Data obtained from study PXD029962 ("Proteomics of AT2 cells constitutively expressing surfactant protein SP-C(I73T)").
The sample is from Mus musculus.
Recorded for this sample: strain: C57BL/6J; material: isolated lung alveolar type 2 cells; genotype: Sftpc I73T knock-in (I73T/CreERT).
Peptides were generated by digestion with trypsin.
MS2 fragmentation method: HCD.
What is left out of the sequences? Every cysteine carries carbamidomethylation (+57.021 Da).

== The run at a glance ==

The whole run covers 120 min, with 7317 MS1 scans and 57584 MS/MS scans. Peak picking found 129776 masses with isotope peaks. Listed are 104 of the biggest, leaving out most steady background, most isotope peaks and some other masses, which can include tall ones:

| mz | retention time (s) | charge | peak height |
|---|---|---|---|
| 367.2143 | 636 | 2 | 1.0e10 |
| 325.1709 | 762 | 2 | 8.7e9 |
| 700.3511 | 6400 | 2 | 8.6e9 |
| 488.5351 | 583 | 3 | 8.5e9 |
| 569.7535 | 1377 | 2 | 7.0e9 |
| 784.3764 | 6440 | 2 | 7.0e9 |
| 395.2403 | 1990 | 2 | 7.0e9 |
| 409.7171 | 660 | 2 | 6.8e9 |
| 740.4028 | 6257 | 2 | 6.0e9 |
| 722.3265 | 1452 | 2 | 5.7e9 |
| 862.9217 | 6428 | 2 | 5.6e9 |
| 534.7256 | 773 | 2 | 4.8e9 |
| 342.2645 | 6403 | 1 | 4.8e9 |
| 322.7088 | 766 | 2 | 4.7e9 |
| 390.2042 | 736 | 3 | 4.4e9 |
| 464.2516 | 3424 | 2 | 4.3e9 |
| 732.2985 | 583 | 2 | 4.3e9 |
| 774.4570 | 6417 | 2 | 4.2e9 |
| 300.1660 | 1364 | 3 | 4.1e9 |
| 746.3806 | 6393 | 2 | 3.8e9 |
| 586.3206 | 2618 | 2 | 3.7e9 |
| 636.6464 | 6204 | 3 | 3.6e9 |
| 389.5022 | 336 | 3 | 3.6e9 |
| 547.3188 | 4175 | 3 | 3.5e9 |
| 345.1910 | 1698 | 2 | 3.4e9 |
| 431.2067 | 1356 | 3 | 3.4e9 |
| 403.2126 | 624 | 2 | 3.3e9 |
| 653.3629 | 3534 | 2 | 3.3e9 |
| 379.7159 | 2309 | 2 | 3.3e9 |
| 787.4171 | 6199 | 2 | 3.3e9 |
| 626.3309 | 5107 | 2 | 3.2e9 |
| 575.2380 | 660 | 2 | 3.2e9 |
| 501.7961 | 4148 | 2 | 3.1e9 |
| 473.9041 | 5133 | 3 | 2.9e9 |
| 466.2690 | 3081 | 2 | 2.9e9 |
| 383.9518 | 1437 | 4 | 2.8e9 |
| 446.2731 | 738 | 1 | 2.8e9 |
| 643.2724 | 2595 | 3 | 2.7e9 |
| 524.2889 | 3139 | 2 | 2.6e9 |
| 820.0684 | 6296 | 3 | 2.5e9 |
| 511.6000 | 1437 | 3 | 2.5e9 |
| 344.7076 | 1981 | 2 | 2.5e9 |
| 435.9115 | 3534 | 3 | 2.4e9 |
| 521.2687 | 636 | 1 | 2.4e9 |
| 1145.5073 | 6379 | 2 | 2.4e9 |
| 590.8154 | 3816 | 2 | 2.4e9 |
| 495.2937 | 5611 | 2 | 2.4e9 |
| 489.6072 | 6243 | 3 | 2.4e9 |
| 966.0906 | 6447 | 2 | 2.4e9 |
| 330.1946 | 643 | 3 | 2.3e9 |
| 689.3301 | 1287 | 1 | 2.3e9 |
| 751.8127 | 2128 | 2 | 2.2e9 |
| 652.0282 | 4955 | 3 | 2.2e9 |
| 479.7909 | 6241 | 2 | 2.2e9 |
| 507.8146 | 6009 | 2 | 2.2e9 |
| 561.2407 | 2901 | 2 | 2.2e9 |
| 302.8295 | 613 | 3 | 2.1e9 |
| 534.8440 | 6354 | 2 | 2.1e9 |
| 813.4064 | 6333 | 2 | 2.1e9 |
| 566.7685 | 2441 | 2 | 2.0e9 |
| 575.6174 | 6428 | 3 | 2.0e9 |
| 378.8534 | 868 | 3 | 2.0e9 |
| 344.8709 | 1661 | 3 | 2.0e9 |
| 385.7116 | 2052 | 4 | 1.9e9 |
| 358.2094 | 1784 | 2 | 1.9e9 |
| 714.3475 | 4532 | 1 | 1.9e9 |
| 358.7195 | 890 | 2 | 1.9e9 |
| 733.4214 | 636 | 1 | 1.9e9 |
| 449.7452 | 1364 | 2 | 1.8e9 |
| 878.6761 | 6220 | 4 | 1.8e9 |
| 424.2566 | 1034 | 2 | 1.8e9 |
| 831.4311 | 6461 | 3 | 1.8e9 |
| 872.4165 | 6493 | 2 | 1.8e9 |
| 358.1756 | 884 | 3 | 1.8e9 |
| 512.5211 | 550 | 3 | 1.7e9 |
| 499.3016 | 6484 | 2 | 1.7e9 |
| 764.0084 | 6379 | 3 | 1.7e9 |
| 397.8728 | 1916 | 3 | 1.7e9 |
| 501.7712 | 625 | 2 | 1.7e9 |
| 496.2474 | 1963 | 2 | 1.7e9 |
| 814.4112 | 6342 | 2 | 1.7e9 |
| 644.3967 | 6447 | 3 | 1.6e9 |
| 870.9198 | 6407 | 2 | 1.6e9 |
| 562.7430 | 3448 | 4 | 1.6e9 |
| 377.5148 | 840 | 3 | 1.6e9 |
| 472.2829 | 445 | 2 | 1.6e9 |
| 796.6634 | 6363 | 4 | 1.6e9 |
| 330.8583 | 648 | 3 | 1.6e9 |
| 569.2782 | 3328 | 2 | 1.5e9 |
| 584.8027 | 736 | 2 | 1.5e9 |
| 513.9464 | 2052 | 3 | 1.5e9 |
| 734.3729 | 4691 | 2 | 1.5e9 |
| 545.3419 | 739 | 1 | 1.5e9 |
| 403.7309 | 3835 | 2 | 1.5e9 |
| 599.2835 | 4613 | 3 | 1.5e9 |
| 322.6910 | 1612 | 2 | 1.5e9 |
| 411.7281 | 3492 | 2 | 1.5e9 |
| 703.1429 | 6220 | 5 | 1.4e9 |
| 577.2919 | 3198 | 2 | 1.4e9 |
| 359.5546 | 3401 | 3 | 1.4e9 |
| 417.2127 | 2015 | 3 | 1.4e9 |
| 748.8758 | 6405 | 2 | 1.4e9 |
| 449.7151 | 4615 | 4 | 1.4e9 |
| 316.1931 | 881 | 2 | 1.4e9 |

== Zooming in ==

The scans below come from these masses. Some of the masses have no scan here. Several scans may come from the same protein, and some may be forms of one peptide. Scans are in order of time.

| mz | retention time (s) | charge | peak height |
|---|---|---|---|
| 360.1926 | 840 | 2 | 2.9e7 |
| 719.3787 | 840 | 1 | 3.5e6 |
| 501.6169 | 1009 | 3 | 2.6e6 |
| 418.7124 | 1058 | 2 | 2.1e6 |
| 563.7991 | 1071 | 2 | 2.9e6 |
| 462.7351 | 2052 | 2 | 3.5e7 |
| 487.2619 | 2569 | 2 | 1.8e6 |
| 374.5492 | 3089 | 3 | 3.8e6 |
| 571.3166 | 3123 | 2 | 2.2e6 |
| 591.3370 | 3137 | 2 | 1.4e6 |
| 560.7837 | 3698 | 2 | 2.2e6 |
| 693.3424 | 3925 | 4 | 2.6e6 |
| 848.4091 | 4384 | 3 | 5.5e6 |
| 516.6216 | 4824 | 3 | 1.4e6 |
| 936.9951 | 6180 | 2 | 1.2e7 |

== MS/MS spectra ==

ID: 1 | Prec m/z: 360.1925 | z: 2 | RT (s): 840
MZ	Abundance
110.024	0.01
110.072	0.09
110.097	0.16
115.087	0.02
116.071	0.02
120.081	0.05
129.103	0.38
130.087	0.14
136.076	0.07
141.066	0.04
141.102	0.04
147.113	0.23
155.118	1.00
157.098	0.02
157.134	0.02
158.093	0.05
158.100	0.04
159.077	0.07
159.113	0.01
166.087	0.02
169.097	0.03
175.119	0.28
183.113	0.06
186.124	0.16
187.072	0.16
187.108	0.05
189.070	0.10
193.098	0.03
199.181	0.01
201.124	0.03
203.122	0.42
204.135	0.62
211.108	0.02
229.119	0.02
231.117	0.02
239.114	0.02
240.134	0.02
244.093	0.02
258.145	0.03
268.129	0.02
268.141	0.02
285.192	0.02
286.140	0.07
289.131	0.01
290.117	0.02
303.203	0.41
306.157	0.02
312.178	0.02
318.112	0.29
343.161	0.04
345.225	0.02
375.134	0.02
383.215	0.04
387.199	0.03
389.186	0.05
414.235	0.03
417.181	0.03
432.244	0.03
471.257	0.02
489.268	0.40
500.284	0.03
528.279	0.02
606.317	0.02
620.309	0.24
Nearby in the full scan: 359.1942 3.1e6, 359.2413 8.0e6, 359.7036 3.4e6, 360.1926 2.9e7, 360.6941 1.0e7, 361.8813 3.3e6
Labelled peaks:
* 129.103 = y1-H2O
* 130.087 = y1-NH3
* 147.113 = y1
* 157.098 = int(VG)
* 159.077 = int(GE-CO)
* 186.124 = y2-H2O
* 187.072 = int(GE)
* 187.108 = y2-NH3
* 189.070 = int(MG)
* 201.124 = int(EV-CO)
* 203.122 = a2
* 204.135 = y2
* 211.108 = int(EV-H2O)
* 229.119 = int(EV)
* 231.117 = b2
* 268.129 = int(GEV-H2O)
* 285.192 = y3-H2O
* 286.140 = int(GEV)
* 303.203 = y3
* 318.112 = int(MGE)
* 343.161 = int(GEVG)
* 389.186 = a4
* 414.235 = y4-H2O
* 417.181 = b4
* 432.244 = y4
* 471.257 = y5-H2O
* 489.268 = y5
* 620.309 = y6
Leading candidate: VMGEVGK
Assignment confidence: 0.99

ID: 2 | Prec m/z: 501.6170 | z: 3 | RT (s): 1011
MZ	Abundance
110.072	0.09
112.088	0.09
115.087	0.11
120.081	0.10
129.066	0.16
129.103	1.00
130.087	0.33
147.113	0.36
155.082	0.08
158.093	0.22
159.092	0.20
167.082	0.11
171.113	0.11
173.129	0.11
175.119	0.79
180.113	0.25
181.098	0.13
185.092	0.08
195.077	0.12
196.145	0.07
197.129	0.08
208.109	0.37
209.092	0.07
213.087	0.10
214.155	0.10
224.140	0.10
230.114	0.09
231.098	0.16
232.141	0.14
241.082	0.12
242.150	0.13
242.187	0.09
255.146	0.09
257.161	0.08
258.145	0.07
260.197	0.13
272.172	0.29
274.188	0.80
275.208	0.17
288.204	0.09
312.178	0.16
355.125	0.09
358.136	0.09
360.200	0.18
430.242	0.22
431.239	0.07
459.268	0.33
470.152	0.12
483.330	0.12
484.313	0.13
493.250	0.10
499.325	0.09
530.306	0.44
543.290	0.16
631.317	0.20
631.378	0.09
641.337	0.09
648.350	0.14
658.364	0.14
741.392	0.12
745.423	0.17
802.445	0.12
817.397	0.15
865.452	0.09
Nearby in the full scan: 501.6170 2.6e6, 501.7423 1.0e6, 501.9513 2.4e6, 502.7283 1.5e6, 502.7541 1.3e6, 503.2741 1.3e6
Labelled peaks:
* 112.088 = immonium R-NH3
* 158.093 = y1-NH3
* 175.119 = y1
* 232.141 = y2
* 242.187 = b2
* 360.200 = y3
* 459.268 = y4
* 530.306 = y5
* 641.337 = y6-NH3
* 658.364 = y6
Leading candidate: KIQTTATTQAVQGR
Assignment confidence: 0.99

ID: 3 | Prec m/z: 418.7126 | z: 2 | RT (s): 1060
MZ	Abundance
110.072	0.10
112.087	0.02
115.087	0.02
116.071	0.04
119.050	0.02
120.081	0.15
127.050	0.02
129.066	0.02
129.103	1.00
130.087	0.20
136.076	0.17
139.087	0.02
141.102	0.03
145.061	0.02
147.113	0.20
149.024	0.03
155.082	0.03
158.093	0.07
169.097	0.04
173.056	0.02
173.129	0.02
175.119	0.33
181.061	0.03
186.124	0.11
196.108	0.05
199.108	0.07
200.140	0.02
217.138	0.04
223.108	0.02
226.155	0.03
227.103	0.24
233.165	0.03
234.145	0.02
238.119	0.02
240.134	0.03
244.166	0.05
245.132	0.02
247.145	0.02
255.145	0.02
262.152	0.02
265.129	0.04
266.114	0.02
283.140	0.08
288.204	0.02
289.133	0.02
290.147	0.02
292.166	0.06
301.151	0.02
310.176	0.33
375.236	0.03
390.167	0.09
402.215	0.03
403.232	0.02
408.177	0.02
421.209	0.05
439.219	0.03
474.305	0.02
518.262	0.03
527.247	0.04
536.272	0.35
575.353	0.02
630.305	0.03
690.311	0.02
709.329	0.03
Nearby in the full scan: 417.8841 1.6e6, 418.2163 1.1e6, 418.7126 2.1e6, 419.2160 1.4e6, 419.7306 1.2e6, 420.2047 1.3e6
Labelled peaks:
* 129.103 = y1-H2O
* 130.087 = y1-NH3
* 136.076 = immonium Y
* 145.061 = a2
* 147.113 = y1
* 173.056 = b2
* 283.140 = b3-H2O
* 292.166 = y2-H2O
* 301.151 = b3
* 310.176 = y2
* 390.167 = int(PEY)
* 421.209 = y3-H2O
* 439.219 = y3
* 518.262 = y4-H2O
* 527.247 = b5
* 536.272 = y4
* 690.311 = b6
Leading candidate: DGKPEYK
Assignment confidence: 0.98

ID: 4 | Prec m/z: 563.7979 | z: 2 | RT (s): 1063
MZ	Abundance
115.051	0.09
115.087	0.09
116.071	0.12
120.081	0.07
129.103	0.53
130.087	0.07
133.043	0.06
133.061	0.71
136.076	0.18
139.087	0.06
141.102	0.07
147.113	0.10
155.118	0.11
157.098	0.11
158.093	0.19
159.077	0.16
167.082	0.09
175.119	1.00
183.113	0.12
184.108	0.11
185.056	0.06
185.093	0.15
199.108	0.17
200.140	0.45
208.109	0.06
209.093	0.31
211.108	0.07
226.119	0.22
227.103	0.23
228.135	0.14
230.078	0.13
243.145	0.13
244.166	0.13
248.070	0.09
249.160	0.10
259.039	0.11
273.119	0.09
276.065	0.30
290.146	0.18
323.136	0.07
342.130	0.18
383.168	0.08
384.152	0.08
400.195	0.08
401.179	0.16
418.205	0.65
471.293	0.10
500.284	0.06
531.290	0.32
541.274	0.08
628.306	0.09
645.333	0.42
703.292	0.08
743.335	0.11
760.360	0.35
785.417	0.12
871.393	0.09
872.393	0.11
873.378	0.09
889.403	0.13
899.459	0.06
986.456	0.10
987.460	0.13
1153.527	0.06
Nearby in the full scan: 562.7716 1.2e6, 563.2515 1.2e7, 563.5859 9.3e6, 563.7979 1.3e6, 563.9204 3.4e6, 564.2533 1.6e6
Labelled peaks:
* 129.103 = y1-H2O
* 130.087 = y1-NH3
* 147.113 = y1
* 200.140 = a2
* 211.108 = b2-NH3
* 228.135 = b2
* 244.166 = y2
* 500.284 = y5
* 785.417 = y8
* 899.459 = y9
Leading candidate: NINPSTANAPK
Assignment confidence: 0.90
Looks chimeric with: DCNKPSPEDNIQDR/3 at m/z 563.25, with y1 175.119, b2 276.065, y2 290.146, y3 418.205, y4 531.290, y5 645.333, y6 760.360, y7 889.403, y8 986.456

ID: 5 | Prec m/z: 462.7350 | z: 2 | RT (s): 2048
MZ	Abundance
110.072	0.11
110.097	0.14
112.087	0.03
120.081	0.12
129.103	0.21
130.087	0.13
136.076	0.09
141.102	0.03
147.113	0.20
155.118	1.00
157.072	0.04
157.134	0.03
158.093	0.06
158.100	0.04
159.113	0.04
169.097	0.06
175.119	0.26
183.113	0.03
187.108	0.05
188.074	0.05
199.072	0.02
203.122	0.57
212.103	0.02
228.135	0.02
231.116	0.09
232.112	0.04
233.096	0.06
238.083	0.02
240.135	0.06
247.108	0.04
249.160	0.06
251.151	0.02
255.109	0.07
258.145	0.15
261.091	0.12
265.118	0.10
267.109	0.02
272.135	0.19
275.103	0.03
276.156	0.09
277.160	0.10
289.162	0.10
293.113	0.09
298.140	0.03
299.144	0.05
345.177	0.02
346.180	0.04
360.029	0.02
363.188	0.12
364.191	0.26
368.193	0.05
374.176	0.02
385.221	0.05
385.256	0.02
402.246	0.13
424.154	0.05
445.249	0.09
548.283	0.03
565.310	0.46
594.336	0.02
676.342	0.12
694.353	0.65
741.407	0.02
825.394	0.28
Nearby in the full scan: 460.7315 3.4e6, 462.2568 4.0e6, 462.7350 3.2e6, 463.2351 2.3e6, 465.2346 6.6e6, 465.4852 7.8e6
Labelled peaks:
* 112.087 = immonium R-NH3
* 136.076 = immonium Y
* 158.093 = y1-NH3
* 175.119 = y1
* 203.122 = a2
* 228.135 = int(IN)
* 231.116 = b2
* 233.096 = int(ME-CO)
* 261.091 = int(ME)
* 265.118 = int(EY-CO)
* 272.135 = y2-NH3
* 275.103 = int(EY-H2O)
* 289.162 = y2
* 293.113 = int(EY)
* 385.221 = y3-NH3
* 402.246 = y3
* 424.154 = int(MEY)
* 548.283 = y4-NH3
* 565.310 = y4
* 676.342 = y5-H2O
* 694.353 = y5
* 825.394 = y6
Leading candidate: VMEYINR
Assignment confidence: 0.99

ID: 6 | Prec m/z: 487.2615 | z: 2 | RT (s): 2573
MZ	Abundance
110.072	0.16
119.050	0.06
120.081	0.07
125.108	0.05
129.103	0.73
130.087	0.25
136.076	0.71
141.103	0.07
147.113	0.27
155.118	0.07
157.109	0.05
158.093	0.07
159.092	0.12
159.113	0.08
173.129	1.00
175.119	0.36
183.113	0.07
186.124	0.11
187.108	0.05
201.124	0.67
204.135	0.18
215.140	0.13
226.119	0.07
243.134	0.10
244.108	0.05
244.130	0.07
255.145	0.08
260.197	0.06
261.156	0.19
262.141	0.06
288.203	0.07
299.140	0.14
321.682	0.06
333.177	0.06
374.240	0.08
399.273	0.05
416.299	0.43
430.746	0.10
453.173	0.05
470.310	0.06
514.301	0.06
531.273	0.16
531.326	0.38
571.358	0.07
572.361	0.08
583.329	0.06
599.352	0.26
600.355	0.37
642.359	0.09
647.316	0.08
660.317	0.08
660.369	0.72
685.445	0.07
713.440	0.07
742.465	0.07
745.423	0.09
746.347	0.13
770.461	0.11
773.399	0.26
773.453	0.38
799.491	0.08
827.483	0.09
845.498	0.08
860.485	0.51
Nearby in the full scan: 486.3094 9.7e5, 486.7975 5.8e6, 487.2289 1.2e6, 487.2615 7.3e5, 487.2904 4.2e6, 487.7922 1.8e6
Labelled peaks:
* 157.109 = y1-H2O
* 158.093 = y1-NH3
* 173.129 = a2
* 175.119 = y1
* 183.113 = b2-H2O
* 201.124 = b2
* 255.145 = y2-NH3
* 531.273 = y4
* 660.317 = y5
* 773.399 = y6
Leading candidate: TVLEMQPR
Assignment confidence: 0.98

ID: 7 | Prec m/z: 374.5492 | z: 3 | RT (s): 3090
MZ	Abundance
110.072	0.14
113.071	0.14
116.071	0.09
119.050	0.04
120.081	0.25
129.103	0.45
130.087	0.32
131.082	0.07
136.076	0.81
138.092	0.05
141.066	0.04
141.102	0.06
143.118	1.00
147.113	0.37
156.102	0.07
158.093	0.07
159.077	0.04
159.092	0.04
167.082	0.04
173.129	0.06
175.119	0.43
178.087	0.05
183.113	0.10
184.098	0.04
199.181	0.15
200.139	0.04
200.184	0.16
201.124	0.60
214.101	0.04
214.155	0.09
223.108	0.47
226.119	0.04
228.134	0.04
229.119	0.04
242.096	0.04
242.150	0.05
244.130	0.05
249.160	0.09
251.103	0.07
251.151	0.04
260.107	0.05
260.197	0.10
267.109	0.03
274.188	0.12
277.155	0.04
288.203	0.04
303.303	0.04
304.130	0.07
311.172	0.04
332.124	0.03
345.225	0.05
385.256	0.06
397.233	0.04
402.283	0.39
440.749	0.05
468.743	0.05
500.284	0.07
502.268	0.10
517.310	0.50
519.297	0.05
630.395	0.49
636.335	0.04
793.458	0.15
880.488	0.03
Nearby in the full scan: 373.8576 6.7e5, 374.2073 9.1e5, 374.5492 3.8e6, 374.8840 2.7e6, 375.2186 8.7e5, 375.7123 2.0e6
Labelled peaks:
* 129.103 = y1-H2O
* 130.087 = y1-NH3
* 136.076 = immonium Y
* 147.113 = y1
* 311.172 = b3-H2O
* 397.233 = y6++
* 630.395 = y5
* 793.458 = y6
Leading candidate: ITNYVVERK
Assignment confidence: 0.80
Also possible: ITNYVEVRK, 0.05

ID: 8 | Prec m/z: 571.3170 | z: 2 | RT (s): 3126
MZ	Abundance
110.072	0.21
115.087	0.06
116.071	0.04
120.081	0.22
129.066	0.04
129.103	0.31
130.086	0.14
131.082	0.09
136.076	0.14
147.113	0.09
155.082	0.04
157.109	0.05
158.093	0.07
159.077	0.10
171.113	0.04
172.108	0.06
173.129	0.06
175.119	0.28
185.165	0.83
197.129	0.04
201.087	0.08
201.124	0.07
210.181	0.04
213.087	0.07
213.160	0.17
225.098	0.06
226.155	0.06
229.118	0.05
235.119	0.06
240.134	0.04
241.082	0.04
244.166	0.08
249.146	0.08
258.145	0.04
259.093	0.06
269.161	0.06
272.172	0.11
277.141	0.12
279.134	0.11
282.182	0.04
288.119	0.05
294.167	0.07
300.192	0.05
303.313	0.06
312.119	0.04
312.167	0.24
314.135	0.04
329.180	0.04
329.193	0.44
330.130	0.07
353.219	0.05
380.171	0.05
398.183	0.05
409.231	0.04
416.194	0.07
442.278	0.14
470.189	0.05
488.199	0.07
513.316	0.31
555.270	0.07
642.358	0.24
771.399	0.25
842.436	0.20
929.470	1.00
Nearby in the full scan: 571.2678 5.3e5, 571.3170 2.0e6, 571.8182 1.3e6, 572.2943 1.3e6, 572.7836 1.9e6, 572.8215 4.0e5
Labelled peaks:
* 131.082 = int(SA-CO)
* 155.082 = int(PG)
* 157.109 = y1-H2O
* 158.093 = y1-NH3
* 159.077 = int(SA)
* 173.129 = int(IS-CO)
* 175.119 = y1
* 185.165 = a2
* 201.087 = int(AE)
* 201.124 = int(IS)
* 213.160 = b2
* 241.082 = int(EE-H2O)
* 259.093 = int(EE)
* 282.182 = b3-H2O
* 288.119 = int(SAE)
* 300.192 = b3
* 312.119 = int(AEE-H2O)
* 312.167 = y3-NH3
* 329.193 = y3
* 330.130 = int(AEE)
* 353.219 = b4-H2O
* 442.278 = y4
* 513.316 = y5
* 642.358 = y6
* 771.399 = y7
* 842.436 = y8
* 929.470 = y9
Leading candidate: VISAEEALPGR
Assignment confidence: 0.99

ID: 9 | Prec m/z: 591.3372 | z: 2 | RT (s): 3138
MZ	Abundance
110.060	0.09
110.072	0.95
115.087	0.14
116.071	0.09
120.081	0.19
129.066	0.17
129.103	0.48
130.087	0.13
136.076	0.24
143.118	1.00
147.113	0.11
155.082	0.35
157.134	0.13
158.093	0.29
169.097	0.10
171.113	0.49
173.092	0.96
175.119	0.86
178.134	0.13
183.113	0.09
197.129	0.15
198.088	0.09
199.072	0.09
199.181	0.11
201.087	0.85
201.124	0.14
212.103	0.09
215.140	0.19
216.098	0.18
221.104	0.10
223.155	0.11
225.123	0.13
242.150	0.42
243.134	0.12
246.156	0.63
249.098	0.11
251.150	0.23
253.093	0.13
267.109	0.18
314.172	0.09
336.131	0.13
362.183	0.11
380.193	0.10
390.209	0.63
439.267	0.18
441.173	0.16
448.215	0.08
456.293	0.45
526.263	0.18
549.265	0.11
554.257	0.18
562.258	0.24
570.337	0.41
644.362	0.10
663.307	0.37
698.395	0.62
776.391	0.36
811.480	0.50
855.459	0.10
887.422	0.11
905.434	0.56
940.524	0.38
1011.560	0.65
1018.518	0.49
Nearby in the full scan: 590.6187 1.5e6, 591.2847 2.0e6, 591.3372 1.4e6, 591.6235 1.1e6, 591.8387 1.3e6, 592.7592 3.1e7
Labelled peaks:
* 143.118 = a2
* 158.093 = y1-NH3
* 171.113 = b2
* 175.119 = y1
* 242.150 = b3
* 314.172 = int(AEL)
* 439.267 = y4-NH3
* 456.293 = y4
* 570.337 = y5
* 698.395 = y6
* 811.480 = y7
* 940.524 = y8
* 1011.560 = y9
Leading candidate: AVAELQNPAIR
Assignment confidence: 0.99

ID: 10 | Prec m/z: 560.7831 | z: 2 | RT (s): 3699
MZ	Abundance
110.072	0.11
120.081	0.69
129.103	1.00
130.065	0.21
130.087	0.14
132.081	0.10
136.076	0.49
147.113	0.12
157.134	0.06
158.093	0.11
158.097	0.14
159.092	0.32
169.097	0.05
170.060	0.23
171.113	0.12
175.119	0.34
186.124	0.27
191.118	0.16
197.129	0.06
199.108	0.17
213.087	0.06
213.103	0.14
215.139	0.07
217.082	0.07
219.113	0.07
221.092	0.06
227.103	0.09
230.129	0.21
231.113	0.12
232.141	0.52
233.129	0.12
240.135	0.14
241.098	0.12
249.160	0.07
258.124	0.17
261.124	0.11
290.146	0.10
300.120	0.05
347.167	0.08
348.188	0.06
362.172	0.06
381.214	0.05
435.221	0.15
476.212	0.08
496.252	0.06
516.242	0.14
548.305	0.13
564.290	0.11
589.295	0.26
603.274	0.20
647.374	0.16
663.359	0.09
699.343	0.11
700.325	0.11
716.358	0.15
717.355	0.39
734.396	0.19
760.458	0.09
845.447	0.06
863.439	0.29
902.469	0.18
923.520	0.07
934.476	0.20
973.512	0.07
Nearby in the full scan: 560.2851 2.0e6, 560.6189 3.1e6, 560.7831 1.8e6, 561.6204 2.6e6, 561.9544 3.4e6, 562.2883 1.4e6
Labelled peaks:
* 120.081 = immonium F
* 158.093 = y1-NH3
* 159.092 = immonium W
* 175.119 = y1
* 230.129 = a2
* 258.124 = b2
* 564.290 = y4
* 663.359 = y5
* 734.396 = y6
* 863.439 = y7
* 934.476 = y8
Leading candidate: WAEAVQNFR
Assignment confidence: 0.99
Looks chimeric with: TPYIVLSGSGK/2 at m/z 561.32, with y1 147.113, b2 199.108, y4 348.188, b3 362.172, y5 435.221, y6 548.305, y7 647.374, y8 760.458, y9 923.520

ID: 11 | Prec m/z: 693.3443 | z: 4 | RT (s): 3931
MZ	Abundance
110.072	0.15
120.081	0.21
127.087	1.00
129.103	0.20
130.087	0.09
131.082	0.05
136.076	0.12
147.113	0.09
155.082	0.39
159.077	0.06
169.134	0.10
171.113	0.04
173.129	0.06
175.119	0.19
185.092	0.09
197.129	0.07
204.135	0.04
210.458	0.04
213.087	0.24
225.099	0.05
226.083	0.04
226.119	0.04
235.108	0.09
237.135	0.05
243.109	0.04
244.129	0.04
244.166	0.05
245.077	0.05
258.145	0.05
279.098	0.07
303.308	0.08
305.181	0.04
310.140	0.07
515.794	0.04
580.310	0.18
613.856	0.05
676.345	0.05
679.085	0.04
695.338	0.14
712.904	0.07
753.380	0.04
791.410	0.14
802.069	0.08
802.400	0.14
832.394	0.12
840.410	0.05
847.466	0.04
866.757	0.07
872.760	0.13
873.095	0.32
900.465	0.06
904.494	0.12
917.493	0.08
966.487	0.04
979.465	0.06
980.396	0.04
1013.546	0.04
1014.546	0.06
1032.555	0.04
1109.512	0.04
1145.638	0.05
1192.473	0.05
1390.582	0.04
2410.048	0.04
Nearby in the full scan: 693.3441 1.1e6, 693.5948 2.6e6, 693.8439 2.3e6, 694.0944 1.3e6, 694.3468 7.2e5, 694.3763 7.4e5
Labelled peaks:
* 120.081 = immonium F
* 127.087 = a2
* 155.082 = b2
* 175.119 = y1
* 226.119 = int(SVG-H2O)
* 244.129 = int(SVG)
* 258.145 = int(LGS)
* 310.140 = int(PPD)
* 515.794 = y11++
* 613.856 = y13++
* 679.085 = y26++++
* 712.904 = y15++
* 802.069 = y23+++
* 802.400 = y23+++ iso1
* 840.410 = y24+++
* 872.760 = y25+++
* 873.095 = y25+++ iso1
* 900.465 = y10-NH3
* 917.493 = y10
* 1013.546 = y11-NH3
Leading candidate: GPPDFSSDEEREPTPVLGSGASVGR[Methyl]GR
Assignment confidence: 0.35
Also possible: something unlisted, 0.65

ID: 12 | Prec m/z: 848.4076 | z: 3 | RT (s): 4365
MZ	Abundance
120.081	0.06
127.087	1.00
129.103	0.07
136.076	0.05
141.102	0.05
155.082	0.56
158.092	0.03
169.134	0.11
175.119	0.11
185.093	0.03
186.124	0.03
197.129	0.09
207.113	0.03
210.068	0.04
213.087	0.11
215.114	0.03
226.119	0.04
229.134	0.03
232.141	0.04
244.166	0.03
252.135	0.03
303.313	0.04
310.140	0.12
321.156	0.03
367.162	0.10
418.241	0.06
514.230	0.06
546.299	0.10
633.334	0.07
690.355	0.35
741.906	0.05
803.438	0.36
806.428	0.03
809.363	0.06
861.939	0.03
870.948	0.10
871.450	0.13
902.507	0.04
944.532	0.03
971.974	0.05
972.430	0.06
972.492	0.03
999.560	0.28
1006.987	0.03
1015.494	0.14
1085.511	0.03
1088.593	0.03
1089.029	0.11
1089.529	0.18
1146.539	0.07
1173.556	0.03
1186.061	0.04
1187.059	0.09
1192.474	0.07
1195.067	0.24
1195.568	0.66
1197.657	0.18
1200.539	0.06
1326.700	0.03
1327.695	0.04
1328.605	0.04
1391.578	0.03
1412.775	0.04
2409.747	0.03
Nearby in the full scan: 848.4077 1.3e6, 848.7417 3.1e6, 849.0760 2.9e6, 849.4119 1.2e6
Labelled peaks:
* 120.081 = immonium F
* 127.087 = a2
* 155.082 = b2
* 158.092 = y1-NH3
* 169.134 = int(PV-CO)
* 175.119 = y1
* 185.093 = int(PD-CO)
* 197.129 = int(PV)
* 213.087 = int(PD)
* 215.114 = y2-NH3
* 232.141 = y2
* 252.135 = b3
* 310.140 = int(PPD)
* 367.162 = b4
* 418.241 = y4
* 514.230 = b5
* 546.299 = y6
* 633.334 = y7
* 690.355 = y8
* 741.906 = y15++
* 803.438 = y9
* 806.428 = y16++
* 861.939 = y17-H2O++
* 870.948 = y17++
* 871.450 = y17++ iso1
* 902.507 = y10
* 971.974 = y19++
* 999.560 = y11
* 1006.987 = y20-NH3++
* 1015.494 = y20++
* 1089.029 = y21++
* 1089.529 = y21++ iso1
* 1146.539 = y22++
* 1186.061 = y23-H2O++
* 1195.067 = y23++
* 1195.568 = y23++ iso1
* 1197.657 = y13
* 1326.700 = y14
* 1327.695 = y14 iso1
Leading candidate: GPPDFSSDEEREPTPVLGSGASVGR
Assignment confidence: 0.99

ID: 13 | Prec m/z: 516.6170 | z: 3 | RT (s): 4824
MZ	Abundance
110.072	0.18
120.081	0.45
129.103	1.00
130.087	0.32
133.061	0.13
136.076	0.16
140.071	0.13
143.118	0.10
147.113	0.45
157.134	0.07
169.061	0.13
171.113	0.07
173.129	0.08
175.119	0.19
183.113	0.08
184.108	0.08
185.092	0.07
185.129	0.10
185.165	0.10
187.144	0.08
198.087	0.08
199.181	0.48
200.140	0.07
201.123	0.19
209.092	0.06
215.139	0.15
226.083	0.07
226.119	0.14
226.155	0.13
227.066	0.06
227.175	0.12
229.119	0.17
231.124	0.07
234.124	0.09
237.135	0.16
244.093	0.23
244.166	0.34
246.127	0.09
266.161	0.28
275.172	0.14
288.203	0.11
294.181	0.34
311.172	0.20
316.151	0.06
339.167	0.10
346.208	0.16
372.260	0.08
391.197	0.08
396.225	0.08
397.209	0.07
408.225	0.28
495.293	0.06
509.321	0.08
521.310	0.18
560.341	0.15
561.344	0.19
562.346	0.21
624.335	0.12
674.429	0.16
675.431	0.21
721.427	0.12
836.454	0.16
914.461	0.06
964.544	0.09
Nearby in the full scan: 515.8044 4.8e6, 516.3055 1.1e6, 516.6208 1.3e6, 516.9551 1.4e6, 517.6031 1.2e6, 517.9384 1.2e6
Labelled peaks:
* 120.081 = immonium F
* 129.103 = y1-H2O
* 130.087 = y1-NH3
* 147.113 = y1
* 199.181 = a2
* 227.175 = b2
* 294.181 = y2
* 316.151 = int(DSL)
* 391.197 = y3-NH3
* 408.225 = y3
* 521.310 = y4
* 721.427 = y6
* 836.454 = y7
* 914.461 = b8
* 964.544 = y8
Leading candidate: LLDQNKDSLINFK
Assignment confidence: 0.90
Looks chimeric with: EGGLLTLAGAK/2 at m/z 515.30, with b3 244.093, y3 275.172, y4 346.208, y6 560.341

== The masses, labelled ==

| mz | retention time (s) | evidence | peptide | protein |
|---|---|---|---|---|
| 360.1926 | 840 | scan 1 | VMGEVGK | Acly |
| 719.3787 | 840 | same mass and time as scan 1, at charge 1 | VMGEVGK | Acly |
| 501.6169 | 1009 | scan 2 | KIQTTATTQAVQGR | Nbea |
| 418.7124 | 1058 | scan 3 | DGKPEYK | Slc25a11 |
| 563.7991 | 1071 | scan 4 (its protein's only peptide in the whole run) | NINPSTANAPK | Yap1 (rests on one peptide) |
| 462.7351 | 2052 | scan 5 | VMEYINR | Cltc |
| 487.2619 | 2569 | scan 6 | TVLEMQPR | Dnah9 |
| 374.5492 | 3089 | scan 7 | ITNYVVERK (uncertain) | Ttn, if the peptide is right |
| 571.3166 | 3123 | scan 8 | VISAEEALPGR | Msra |
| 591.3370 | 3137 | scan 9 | AVAELQNPAIR | Dnah9 |
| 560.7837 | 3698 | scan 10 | WAEAVQNFR | Dnah9 |
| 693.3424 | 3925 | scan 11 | GPPDFSSDEEREPTPVLGSGASVGR[Methyl]GR (only a guess) | Tmpo, if the peptide is right |
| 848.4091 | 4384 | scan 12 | GPPDFSSDEEREPTPVLGSGASVGR | Tmpo |
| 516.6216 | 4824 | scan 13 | LLDQNKDSLINFK | Tbc1d9b |
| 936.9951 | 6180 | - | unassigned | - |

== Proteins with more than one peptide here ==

- Scans 6, 9 and 10: 3 peptides of Dynein, axonemal, heavy chain 9 (Dnah9, B1AR51). These scans cover residues 1370-1380, 3360-3368 and 4196-4203 of its 4484 residues.